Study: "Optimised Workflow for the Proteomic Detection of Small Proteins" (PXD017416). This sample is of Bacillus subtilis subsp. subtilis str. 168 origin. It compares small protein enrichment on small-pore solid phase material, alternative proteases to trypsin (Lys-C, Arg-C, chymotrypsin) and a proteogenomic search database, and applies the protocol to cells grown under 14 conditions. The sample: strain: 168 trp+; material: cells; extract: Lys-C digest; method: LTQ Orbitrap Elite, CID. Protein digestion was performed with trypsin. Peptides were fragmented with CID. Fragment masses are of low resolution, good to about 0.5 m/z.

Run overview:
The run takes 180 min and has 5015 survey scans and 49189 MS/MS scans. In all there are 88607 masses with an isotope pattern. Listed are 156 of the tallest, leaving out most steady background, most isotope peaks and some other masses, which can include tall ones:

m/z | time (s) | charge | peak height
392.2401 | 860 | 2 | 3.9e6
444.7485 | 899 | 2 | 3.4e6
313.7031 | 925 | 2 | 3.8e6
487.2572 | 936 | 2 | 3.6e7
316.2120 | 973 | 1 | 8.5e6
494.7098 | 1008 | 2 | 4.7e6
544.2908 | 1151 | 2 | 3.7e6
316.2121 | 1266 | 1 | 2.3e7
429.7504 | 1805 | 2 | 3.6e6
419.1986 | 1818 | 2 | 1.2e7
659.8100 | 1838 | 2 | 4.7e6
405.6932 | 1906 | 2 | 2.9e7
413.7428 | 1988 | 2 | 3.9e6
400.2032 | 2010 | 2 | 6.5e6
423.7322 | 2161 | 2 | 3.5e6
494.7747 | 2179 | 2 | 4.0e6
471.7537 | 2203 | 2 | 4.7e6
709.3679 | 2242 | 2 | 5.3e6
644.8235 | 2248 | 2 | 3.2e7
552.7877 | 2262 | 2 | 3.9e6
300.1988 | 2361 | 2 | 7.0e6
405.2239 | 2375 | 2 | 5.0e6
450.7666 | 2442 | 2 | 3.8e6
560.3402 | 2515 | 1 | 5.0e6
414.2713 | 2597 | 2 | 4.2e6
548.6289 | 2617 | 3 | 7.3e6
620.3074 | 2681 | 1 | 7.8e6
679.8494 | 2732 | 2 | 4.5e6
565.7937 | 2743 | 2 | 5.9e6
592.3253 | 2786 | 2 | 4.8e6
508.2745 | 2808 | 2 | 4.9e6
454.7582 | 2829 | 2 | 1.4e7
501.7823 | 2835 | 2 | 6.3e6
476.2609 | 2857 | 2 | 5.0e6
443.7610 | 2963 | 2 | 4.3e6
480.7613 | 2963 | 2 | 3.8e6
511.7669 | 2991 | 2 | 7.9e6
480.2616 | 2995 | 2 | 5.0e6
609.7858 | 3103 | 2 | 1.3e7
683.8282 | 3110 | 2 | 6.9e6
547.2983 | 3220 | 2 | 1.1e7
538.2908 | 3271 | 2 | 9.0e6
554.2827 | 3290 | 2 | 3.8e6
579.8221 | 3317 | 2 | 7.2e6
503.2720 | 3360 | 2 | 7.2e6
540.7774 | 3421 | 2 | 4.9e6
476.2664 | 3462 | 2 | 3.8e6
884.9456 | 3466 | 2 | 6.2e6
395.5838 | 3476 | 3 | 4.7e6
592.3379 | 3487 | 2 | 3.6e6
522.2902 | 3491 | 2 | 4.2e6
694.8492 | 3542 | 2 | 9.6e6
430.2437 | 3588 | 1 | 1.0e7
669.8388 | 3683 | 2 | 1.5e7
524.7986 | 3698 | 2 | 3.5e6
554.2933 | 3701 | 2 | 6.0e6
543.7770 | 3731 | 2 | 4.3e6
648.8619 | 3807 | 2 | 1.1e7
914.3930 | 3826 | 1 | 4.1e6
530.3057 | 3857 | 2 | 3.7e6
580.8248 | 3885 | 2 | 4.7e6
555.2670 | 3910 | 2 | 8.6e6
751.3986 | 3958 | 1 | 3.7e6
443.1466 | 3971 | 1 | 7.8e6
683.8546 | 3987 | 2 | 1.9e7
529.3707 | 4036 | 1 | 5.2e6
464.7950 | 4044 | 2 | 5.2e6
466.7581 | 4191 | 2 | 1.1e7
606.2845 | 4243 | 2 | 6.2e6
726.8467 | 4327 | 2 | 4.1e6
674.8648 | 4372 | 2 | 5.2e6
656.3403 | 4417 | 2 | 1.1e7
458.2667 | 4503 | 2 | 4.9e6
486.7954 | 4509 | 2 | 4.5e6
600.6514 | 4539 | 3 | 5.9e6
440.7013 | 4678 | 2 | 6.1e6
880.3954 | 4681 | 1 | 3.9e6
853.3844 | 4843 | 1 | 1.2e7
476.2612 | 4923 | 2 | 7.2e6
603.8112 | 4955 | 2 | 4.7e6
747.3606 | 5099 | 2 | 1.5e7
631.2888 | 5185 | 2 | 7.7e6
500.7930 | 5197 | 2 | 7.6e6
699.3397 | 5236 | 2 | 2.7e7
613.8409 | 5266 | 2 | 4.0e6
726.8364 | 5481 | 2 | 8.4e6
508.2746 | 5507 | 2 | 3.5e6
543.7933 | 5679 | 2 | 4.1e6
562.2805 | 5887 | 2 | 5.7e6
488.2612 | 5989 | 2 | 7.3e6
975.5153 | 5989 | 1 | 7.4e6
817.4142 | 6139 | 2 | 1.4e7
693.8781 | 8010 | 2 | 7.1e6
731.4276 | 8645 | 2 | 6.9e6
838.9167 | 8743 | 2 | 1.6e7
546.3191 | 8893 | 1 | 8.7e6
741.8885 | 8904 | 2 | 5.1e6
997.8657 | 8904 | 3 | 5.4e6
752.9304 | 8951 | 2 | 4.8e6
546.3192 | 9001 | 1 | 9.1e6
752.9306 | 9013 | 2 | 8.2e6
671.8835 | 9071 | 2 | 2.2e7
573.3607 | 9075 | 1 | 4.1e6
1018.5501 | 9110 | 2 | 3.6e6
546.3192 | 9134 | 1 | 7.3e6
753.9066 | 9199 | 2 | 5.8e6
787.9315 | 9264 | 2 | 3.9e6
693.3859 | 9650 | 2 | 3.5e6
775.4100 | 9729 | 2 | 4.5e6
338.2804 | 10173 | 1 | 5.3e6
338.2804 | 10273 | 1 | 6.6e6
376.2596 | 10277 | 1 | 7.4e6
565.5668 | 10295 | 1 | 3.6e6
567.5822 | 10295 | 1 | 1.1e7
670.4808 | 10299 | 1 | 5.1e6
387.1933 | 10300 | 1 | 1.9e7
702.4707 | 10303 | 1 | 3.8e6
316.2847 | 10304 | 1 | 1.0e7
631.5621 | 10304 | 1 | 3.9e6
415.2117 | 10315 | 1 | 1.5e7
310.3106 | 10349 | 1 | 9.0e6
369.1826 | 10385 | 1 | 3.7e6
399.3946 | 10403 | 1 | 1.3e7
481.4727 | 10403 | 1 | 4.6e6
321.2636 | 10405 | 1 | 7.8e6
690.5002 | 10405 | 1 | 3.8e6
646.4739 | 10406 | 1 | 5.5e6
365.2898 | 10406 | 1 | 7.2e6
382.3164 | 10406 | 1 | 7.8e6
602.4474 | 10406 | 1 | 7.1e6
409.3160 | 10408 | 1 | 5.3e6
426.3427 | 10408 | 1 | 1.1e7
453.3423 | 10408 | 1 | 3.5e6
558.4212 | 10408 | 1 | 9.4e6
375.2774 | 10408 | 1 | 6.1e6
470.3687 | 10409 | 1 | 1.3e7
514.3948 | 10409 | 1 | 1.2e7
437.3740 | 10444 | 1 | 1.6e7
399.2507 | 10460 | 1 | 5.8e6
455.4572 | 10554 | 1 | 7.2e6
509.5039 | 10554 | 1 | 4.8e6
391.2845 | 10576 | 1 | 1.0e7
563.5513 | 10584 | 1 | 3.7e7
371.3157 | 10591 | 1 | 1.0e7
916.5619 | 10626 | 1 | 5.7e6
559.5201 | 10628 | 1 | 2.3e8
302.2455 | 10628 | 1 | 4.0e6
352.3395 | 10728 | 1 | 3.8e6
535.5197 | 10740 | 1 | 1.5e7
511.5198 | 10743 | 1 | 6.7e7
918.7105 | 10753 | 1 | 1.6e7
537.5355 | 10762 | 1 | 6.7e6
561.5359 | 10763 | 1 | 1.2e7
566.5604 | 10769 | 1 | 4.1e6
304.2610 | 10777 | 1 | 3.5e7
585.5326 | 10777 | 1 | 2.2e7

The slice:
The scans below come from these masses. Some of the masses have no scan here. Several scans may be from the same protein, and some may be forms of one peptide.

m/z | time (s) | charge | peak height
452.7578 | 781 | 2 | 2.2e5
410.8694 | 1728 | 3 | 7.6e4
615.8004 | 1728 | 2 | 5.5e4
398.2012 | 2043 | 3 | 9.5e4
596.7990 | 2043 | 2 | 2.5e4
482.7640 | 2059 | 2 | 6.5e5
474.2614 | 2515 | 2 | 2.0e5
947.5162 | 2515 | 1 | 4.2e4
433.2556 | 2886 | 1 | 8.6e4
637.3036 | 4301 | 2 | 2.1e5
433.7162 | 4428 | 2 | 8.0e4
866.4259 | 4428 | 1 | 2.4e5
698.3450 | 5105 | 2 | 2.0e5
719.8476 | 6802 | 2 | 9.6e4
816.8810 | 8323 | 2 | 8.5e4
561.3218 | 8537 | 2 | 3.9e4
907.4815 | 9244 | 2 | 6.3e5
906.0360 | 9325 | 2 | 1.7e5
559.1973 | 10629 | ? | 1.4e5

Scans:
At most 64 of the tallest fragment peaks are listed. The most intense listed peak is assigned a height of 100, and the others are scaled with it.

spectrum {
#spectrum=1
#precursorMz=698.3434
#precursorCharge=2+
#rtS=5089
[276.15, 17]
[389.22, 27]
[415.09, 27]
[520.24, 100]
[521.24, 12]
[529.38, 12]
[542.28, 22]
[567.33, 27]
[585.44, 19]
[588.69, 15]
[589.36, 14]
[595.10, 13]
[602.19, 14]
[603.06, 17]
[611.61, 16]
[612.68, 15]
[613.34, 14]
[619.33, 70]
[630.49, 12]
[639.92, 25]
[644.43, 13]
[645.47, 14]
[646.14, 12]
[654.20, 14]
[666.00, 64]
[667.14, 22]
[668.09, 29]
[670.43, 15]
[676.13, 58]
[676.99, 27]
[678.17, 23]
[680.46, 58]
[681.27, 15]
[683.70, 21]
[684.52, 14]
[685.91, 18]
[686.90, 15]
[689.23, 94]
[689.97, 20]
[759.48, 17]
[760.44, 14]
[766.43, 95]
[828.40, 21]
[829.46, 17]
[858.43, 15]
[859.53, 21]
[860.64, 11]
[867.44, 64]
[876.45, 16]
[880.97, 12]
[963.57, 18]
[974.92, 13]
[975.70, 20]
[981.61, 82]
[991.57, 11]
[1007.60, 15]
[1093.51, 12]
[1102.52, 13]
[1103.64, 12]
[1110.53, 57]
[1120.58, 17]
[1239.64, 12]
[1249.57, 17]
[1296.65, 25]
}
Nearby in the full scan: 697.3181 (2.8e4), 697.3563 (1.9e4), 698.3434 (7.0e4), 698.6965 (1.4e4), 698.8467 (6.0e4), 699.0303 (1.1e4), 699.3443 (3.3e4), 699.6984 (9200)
Identified fragments: y2 at 276.15 | y3 at 389.22 | y4 at 520.24 | y5 at 619.33 | y6 at 766.43 | y7 at 867.44 | y8 at 981.61 | y9 at 1110.53 | y10 at 1239.64 | y11 at 1296.65 | b4 at 415.09 | b8 at 876.45 | b10 at 1120.58 | b11 at 1249.57 | y9-NH3 at 1093.51 | b8-H2O at 858.43 | b10-H2O at 1102.52 | p-H2O^2 at 689.23 | y4 13C at 521.24
Hits: {"VGEENTFVMLEK": "very high, 99%"}
Protein: Putative monooxygenase YcnE (ycnE, P94425)

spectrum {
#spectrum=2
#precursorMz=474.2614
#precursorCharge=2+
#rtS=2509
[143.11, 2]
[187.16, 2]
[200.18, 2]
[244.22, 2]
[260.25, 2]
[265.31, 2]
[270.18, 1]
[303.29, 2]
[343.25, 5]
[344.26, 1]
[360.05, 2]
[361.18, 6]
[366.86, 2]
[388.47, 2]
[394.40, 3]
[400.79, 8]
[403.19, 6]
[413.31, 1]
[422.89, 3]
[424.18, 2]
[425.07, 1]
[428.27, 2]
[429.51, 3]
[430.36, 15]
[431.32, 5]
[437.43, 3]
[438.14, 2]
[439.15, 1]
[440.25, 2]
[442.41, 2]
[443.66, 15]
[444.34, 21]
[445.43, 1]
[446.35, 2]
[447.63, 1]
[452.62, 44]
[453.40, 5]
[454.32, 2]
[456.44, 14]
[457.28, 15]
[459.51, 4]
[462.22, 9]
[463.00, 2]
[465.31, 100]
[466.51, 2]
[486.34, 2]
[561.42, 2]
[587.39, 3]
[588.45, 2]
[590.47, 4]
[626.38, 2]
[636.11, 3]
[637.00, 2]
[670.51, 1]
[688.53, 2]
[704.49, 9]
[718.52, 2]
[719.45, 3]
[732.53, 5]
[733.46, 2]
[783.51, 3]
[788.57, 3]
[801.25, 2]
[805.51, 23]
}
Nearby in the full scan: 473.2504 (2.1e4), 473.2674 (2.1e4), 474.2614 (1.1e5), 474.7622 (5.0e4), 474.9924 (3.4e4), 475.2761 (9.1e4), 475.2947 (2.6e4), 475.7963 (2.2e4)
Identified fragments: y3 at 361.18 | y4 at 462.22 | y5 at 590.47 | y6 at 704.49 | y7 at 805.51 | b1 at 143.11 | b2 at 244.22 | b5 at 587.39 | y3-H2O at 343.25 | y4-H2O at 444.34 | y7-NH3 at 788.57 | b7-H2O at 783.51 | p-H2O^2 at 465.31 | b5 13C at 588.45
Hits: {"(carb)-VTNQTTLK": "high, 85%"}
Protein: UPF0111 protein YkaA (ykaA, O34454)

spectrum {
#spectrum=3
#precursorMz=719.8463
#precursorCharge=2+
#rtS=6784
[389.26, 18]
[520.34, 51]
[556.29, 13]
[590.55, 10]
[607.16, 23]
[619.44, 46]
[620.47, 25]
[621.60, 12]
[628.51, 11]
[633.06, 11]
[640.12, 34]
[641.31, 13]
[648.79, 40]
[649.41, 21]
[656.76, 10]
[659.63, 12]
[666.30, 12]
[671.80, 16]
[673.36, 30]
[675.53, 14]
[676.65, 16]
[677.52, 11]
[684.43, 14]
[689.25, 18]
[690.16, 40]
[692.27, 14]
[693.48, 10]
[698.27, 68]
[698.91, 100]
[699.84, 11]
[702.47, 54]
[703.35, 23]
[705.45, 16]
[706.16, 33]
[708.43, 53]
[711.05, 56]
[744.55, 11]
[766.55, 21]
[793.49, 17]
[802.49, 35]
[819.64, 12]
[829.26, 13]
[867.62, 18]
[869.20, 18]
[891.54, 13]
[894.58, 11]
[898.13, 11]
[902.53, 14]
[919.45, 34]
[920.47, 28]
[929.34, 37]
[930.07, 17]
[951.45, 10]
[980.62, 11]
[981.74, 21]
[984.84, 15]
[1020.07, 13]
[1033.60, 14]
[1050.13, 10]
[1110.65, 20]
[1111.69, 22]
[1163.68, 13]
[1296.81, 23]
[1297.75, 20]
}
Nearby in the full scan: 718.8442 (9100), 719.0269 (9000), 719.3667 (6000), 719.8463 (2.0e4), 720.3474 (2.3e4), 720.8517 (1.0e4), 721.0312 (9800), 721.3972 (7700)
Compared with scan 1, this peptide measures about 43.01 Da heavier. The peaks in common include scan 1's y3, y4, y5, y6, y7, y9 and y11. Shifted by that mass: scan 1's b8 to 919.45, b10 to 1163.68.
Identified fragments: y3 at 389.26 | y4 at 520.34 | y5 at 619.44 | y6 at 766.55 | y7 at 867.62 | y9 at 1110.65 | y11 at 1296.81 | y11^2 at 648.79 | b6 at 673.36 | b8 at 919.45 | b10 at 1163.68 | b7-H2O at 802.49 | b8-NH3 at 902.53 | b9-NH3 at 1033.60 | a8 at 891.54 | p-H2O^2 at 711.05 | y11 13C at 1297.75
Hits: {"(carb)-VGEENTFVMLEK": "moderate, 65%"}
Protein: Putative monooxygenase YcnE (ycnE, P94425), if the peptide is right

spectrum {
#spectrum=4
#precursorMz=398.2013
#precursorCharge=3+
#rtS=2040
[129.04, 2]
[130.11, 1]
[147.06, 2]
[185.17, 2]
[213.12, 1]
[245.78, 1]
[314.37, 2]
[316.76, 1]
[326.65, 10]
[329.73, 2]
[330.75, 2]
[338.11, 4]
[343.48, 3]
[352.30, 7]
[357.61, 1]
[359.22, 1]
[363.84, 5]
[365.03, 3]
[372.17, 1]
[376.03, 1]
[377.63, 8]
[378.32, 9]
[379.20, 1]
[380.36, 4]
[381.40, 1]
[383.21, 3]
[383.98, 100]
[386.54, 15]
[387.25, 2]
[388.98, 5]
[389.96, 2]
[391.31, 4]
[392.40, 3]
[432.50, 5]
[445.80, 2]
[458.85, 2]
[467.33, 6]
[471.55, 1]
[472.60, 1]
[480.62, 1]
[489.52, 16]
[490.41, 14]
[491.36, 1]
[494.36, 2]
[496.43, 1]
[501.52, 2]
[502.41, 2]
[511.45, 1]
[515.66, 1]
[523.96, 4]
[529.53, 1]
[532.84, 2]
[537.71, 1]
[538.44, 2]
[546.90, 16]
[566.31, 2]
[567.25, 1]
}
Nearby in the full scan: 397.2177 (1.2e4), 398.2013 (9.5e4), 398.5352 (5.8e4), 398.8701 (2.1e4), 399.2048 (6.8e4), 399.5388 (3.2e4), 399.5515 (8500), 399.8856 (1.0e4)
Identified fragments: y3 at 391.31 | y6^2 at 363.84 | y7^2 at 432.50 | y8^2 at 489.52 | y8^3 at 326.65 | y9^2 at 546.90 | b6^2 at 352.30 | b9^2 at 523.96
Hits: {"(carb)-GDNHVHVMIK": "high, 85%"}
Protein: UPF0111 protein YkaA (ykaA, O34454)

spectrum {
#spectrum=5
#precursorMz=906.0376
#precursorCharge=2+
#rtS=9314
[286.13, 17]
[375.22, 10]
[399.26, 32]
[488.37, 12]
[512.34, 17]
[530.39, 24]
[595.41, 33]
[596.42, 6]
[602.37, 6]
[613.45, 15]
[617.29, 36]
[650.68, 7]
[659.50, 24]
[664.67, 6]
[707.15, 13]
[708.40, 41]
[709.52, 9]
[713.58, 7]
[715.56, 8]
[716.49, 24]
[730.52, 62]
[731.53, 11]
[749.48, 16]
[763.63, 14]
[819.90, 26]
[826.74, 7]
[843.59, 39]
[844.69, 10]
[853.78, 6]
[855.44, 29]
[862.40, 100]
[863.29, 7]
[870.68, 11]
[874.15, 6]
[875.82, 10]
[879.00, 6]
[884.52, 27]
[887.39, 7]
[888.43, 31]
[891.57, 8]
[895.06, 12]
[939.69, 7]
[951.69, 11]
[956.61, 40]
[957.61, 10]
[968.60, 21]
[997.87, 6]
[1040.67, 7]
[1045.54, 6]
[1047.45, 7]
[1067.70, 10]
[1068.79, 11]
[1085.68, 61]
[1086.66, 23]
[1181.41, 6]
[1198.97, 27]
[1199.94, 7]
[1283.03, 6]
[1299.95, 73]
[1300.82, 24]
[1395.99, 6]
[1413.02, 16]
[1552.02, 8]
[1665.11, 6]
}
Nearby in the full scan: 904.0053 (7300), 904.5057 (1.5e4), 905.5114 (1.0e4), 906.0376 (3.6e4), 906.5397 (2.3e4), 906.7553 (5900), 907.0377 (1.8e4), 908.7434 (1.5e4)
Identified fragments: y4 at 530.39 | y5 at 659.50 | y6 at 730.52 | y7 at 843.59 | y8 at 956.61 | y9 at 1085.68 | y10 at 1198.97 | y11 at 1299.95 | y11^2 at 650.68 | y12 at 1413.02 | y12^2 at 707.15 | y13^2 at 763.63 | b2 at 286.13 | b3 at 399.26 | b4 at 512.34 | b5 at 613.45 | b7 at 855.44 | b8 at 968.60 | b13 at 1552.02 | b14 at 1665.11 | y6-NH3 at 713.58 | y8-NH3 at 939.69 | y9-H2O at 1067.70 | y9-NH3 at 1068.79 | b5-H2O at 595.41 | b6-H2O at 708.40 | b5-H2O 13C at 596.42 | b6-H2O 13C at 709.52 | y6 13C at 731.53 | y7 13C at 844.69 | y8 13C at 957.61 | y9 13C at 1086.66 | y10 13C at 1199.94 | y11 13C at 1300.82
Hits: {"(carb)-EILITIELLAENRLK": "high, 90%"}
Protein: UPF0111 protein YkaA (ykaA, O34454)

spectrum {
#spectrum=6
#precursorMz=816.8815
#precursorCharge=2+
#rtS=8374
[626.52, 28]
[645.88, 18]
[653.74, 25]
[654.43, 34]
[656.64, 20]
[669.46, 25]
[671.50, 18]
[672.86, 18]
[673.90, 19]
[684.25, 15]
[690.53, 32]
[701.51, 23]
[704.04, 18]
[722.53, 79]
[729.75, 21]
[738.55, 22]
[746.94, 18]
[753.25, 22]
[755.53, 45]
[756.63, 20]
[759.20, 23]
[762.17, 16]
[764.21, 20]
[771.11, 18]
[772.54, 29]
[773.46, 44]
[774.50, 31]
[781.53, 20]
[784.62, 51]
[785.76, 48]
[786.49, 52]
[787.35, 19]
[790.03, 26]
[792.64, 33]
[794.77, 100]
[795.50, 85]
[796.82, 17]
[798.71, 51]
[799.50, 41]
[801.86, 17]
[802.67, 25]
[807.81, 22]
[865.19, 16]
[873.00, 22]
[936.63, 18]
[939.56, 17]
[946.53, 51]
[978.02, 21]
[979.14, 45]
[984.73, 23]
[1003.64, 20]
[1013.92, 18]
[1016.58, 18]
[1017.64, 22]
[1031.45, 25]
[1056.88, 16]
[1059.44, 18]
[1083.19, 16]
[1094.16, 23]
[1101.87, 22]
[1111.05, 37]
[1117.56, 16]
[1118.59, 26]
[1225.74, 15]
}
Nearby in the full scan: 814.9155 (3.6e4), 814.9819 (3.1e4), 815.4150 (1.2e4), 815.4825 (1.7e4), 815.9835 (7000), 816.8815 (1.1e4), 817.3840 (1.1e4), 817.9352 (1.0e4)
Identified fragments: y5 at 654.43 | y7 at 946.53 | y8 at 1017.64 | y9 at 1118.59 | y12^2 at 738.55 | b10 at 1225.74 | p-H2O^2 at 807.81
Hits: {"(carb)-NIDETAEYFVNFK": "moderate, 75%"}
Protein: UPF0111 protein YkaA (ykaA, O34454), if the peptide is right

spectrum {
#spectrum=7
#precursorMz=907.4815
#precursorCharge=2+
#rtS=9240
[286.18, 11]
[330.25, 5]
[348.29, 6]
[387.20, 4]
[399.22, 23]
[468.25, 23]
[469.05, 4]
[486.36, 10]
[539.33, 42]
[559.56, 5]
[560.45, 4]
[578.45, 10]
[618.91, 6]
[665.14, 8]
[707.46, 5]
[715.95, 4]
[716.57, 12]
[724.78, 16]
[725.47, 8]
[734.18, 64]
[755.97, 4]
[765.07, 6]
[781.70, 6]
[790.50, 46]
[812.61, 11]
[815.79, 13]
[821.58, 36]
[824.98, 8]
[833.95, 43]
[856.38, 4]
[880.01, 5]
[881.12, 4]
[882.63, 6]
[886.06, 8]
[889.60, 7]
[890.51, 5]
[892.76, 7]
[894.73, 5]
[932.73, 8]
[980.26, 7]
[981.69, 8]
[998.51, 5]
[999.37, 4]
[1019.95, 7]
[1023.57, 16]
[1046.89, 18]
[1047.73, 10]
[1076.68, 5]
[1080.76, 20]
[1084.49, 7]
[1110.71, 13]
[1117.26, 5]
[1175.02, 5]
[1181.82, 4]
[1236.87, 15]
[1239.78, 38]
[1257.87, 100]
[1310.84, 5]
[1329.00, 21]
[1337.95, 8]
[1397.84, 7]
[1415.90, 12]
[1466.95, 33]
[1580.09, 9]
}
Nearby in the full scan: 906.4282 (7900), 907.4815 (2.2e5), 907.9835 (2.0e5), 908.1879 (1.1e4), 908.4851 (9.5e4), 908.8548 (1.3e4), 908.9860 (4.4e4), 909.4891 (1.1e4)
Identified fragments: y3 at 348.29 | y5 at 578.45 | y8 at 932.73 | y9 at 1047.73 | y11 at 1257.87 | y12 at 1329.00 | y12^2 at 665.14 | y13 at 1415.90 | y14^2 at 765.07 | y15^2 at 821.58 | b2 at 286.18 | b3 at 399.22 | b4 at 486.36 | b8 at 882.63 | b9 at 981.69 | b10 at 1080.76 | b11 at 1236.87 | b12 at 1337.95 | b13 at 1466.95 | b13^2 at 734.18 | b14 at 1580.09 | b14^2 at 790.50 | b15^2 at 833.95 | y3-H2O at 330.25 | y6-H2O at 716.57 | y11-H2O at 1239.78 | y12-H2O at 1310.84 | y13-H2O at 1397.84 | y15-H2O^2 at 812.61 | b5-H2O at 539.33
Hits: {"(carb)-ELLSAPLDVVRTELSE": "high, 90%"}
Protein: Putative monooxygenase YcnE (ycnE, P94425)

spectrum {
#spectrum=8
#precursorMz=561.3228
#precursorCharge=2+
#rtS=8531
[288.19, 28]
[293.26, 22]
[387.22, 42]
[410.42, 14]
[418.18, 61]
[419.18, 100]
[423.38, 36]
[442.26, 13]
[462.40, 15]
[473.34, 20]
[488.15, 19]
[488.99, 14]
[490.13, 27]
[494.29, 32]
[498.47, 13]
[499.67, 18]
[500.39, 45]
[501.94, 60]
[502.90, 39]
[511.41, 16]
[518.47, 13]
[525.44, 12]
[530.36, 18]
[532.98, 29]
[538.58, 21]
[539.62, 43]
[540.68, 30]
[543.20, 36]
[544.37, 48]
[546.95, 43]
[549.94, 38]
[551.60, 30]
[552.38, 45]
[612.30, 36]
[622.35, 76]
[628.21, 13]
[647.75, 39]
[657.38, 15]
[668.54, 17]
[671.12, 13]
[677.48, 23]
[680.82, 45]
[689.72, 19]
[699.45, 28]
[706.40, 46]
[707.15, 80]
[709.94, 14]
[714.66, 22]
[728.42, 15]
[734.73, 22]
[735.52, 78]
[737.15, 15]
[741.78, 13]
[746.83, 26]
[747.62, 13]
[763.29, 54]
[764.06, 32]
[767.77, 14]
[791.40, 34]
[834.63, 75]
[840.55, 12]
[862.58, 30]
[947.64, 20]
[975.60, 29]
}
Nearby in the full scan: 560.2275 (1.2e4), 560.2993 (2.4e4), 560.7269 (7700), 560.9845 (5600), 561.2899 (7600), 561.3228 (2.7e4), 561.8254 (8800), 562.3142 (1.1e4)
Identified fragments: y3 at 423.38 | y4 at 494.29 | y5 at 622.35 | y6 at 735.52 | y7 at 834.63 | y8 at 947.64 | b2 at 288.19 | b3 at 387.22 | b4 at 500.39 | b6 at 699.45 | b7 at 862.58 | b8 at 975.60 | p-H2O^2 at 552.38
Hits: {"(carb)-MIVLQAYIK": "high, 85%"}
Protein: Putative monooxygenase YcnE (ycnE, P94425)

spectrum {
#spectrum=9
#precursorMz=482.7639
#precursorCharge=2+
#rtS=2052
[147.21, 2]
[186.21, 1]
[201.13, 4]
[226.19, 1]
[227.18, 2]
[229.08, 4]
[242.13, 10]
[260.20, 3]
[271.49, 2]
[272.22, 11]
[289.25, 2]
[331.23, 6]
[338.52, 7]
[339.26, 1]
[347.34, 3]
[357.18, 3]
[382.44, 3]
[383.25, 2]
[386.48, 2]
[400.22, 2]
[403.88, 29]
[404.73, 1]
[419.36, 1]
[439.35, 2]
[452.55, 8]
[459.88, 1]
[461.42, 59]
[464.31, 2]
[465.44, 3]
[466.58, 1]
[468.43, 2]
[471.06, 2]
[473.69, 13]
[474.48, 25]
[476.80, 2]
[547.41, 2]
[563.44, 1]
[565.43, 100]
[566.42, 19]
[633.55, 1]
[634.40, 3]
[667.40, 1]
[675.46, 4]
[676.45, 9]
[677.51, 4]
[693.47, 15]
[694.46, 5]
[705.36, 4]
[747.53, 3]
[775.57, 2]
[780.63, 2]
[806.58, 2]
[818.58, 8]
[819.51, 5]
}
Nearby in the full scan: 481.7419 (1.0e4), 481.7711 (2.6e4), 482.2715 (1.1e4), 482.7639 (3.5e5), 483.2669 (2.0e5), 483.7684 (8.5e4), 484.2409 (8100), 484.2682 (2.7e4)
Identified fragments: y1 at 147.21 | y2 at 260.20 | y3 at 331.23 | y4 at 468.43 | y5 at 565.43 | y6 at 693.47 | y6^2 at 347.34 | y7^2 at 403.88 | b2 at 272.22 | b5 at 634.40 | b6 at 705.36 | b7 at 818.58 | y2-H2O at 242.13 | y5-H2O at 547.41 | y6-H2O at 675.46 | y6-NH3 at 676.45 | p-H2O^2 at 473.69 | y5 13C at 566.42 | y6-NH3 13C at 677.51 | y6 13C at 694.46 | b7 13C at 819.51
Hits: {"(carb)-DIQPHAIK": "moderate, 80%"}
Protein: UPF0111 protein YkaA (ykaA, O34454), if the peptide is right

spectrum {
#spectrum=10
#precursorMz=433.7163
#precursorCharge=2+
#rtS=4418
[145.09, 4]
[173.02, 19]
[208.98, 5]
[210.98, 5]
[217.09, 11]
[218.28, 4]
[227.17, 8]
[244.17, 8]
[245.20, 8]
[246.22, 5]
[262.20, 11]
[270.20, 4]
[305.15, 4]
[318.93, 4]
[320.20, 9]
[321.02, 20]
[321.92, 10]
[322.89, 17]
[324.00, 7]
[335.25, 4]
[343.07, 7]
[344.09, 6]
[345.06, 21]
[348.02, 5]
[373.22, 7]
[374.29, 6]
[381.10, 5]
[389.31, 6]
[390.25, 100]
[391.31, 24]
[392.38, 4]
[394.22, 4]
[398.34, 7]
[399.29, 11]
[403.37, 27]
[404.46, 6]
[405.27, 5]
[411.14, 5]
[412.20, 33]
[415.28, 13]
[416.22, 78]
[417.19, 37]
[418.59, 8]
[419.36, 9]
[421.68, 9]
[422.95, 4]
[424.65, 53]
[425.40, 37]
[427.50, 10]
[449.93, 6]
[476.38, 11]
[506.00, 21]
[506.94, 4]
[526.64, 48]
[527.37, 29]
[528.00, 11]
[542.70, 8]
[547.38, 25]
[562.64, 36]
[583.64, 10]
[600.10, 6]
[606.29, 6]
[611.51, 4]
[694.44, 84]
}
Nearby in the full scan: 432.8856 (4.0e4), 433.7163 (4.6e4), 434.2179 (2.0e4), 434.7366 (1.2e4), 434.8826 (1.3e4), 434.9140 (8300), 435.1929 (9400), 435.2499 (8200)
Identified fragments: y4 at 476.38 | y5 at 547.38 | y6 at 694.44 | b1 at 173.02 | b2 at 320.20 | b3-H2O at 373.22 | a1 at 145.09 | p-H2O^2 at 424.65
Hits: {"(carb)-EFADTLK": "high, 85%"}
Protein: UPF0111 protein YkaA (ykaA, O34454)

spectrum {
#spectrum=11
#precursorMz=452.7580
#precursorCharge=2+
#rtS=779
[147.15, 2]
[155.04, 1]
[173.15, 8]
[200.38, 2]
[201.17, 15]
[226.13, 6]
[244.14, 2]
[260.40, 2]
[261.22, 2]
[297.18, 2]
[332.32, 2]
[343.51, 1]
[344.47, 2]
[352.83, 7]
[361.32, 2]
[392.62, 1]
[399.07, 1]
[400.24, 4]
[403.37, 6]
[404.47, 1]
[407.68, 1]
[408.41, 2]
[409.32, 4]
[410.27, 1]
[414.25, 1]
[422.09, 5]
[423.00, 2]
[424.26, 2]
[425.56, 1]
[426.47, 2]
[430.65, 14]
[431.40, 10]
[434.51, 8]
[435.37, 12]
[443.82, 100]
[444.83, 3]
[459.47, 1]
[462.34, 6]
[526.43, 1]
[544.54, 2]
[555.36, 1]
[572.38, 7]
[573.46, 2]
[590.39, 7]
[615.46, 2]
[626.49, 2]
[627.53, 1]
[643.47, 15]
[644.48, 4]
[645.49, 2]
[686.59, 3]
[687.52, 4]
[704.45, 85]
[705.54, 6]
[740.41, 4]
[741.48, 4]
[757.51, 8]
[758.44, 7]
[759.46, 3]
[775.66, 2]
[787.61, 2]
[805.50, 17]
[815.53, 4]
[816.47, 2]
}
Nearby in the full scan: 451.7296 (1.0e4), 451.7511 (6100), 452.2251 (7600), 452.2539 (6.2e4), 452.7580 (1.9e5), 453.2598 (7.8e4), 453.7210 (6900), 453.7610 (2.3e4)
Against scan 2, the neutral mass is about 43.01 Da lighter. The peaks in common include that scan's y3, y4, y5, y6 and y7. Moved by the same mass: that scan's b2 to 201.17.
Identified fragments: y1 at 147.15 | y3 at 361.32 | y4 at 462.34 | y5 at 590.39 | y6 at 704.45 | y6^2 at 352.83 | y7 at 805.50 | y7^2 at 403.37 | b2 at 201.17 | b7 at 758.44 | y5-H2O at 572.38 | b7-H2O at 740.41 | a2 at 173.15 | p-H2O^2 at 443.82 | y6 13C at 705.54 | b7 13C at 759.46
Hits: {"VTNQTTLK": "very high, 99%"}
Protein: UPF0111 protein YkaA (ykaA, O34454)

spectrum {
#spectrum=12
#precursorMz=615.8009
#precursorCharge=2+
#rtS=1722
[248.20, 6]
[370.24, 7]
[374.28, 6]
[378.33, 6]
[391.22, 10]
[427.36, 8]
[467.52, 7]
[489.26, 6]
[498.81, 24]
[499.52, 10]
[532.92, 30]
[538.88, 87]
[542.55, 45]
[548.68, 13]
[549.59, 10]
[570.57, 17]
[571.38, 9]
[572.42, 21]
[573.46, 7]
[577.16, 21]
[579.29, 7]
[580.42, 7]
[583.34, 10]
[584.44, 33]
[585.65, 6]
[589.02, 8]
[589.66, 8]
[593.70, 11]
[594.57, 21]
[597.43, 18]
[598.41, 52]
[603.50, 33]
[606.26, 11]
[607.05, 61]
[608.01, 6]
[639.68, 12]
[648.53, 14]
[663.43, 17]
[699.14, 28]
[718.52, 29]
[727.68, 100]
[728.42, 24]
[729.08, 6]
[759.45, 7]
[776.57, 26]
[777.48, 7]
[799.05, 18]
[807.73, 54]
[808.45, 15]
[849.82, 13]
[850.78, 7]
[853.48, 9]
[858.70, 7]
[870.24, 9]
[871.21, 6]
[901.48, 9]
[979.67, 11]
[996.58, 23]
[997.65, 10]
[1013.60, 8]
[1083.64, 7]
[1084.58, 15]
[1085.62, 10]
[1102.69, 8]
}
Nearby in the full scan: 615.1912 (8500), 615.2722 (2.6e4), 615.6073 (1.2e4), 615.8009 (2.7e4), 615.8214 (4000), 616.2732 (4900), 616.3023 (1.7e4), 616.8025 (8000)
Identified fragments: y3 at 378.33 | y5 at 663.43 | y6 at 776.57 | y8 at 996.58 | y9 at 1083.64 | y9^2 at 542.55 | b7 at 853.48 | b8 at 1013.60 | b9 at 1084.58 | y4-H2O at 489.26 | y6-NH3 at 759.45 | p-H2O^2 at 607.05 | y6 13C at 777.48 | y8 13C at 997.65 | b9 13C at 1085.62
Hits: {"FSGYIREC(cam)AK": "very high, 99%"}
Protein: UPF0111 protein YkaA (ykaA, O34454)

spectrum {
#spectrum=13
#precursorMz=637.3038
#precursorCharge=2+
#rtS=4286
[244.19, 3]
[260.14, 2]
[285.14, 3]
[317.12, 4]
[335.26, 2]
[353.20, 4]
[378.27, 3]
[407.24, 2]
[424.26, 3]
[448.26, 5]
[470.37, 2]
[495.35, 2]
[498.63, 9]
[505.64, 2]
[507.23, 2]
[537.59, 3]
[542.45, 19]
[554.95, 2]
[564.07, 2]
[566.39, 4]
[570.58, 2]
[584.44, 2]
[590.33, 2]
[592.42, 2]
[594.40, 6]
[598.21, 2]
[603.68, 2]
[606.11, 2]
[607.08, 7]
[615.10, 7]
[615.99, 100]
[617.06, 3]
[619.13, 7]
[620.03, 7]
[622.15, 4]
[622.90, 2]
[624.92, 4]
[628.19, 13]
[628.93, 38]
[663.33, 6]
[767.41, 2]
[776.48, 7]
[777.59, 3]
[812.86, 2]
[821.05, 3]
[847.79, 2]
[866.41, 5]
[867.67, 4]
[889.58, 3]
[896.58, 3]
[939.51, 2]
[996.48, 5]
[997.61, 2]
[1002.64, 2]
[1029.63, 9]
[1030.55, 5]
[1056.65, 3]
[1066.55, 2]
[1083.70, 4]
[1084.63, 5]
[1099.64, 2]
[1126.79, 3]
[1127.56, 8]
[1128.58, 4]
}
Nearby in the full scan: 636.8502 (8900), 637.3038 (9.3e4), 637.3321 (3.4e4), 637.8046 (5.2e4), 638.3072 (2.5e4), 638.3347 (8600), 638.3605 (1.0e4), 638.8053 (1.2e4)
Compared with scan 12, the neutral mass is about 43.01 Da heavier. Recurring here: that scan's y3, y5, y6, y8, y9 and y9^2. Moved by the same mass: scan 12's b7 to 896.58, b8 to 1056.65, b9 to 1127.56.
Identified fragments: y3 at 378.27 | y4 at 507.23 | y5 at 663.33 | y6 at 776.48 | y7 at 939.51 | y8 at 996.48 | y9 at 1083.70 | y9^2 at 542.45 | b3 at 335.26 | b6 at 767.41 | b7 at 896.58 | b8 at 1056.65 | b9 at 1127.56 | y9-NH3 at 1066.55 | b2-H2O at 260.14 | b3-H2O at 317.12 | y8^2 or b4 at 498.63 | p-H2O^2 at 628.19 | y6 13C at 777.59 | y8 13C at 997.61 | b9 13C at 1128.58
Hits: {"(carb)-FSGYIREC(cam)AK": "high, 85%"}
Protein: UPF0111 protein YkaA (ykaA, O34454)

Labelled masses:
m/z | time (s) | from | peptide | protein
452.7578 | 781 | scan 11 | VTNQTTLK | ykaA
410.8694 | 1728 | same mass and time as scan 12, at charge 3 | FSGYIREC(cam)AK | ykaA
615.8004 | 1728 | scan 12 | FSGYIREC(cam)AK | ykaA
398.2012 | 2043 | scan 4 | (carb)-GDNHVHVMIK | ykaA
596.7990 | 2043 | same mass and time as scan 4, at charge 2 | (carb)-GDNHVHVMIK | ykaA
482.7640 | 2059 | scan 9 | (carb)-DIQPHAIK (uncertain) | ykaA, if the peptide is right
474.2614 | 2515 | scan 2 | (carb)-VTNQTTLK | ykaA
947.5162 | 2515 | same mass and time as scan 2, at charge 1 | (carb)-VTNQTTLK | ykaA
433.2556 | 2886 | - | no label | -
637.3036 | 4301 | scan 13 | (carb)-FSGYIREC(cam)AK | ykaA
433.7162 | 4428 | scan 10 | (carb)-EFADTLK | ykaA
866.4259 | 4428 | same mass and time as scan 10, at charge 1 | (carb)-EFADTLK | ykaA
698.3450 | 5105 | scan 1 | VGEENTFVMLEK | ycnE
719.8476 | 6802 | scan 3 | (carb)-VGEENTFVMLEK (uncertain) | ycnE, if the peptide is right
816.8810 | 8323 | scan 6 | (carb)-NIDETAEYFVNFK (uncertain) | ykaA, if the peptide is right
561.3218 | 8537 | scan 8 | (carb)-MIVLQAYIK | ycnE
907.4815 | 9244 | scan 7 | (carb)-ELLSAPLDVVRTELSE | ycnE
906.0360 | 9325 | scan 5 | (carb)-EILITIELLAENRLK | ykaA
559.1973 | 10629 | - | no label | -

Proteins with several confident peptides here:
- Scans 1, 7 and 8: 3 peptides of Putative monooxygenase YcnE (ycnE, P94425). These scans cover residues 1-9, 44-55 and 80-95 of its 95 residues. Scan 3 may belong here too.
- Scans 2, 4, 5, 10, 11, 12 and 13: 5 peptides of UPF0111 protein YkaA (ykaA, O34454). These scans cover residues 32-46, 52-61 and 112-136 of its 205 residues. Scans 6 and 9 may belong here too.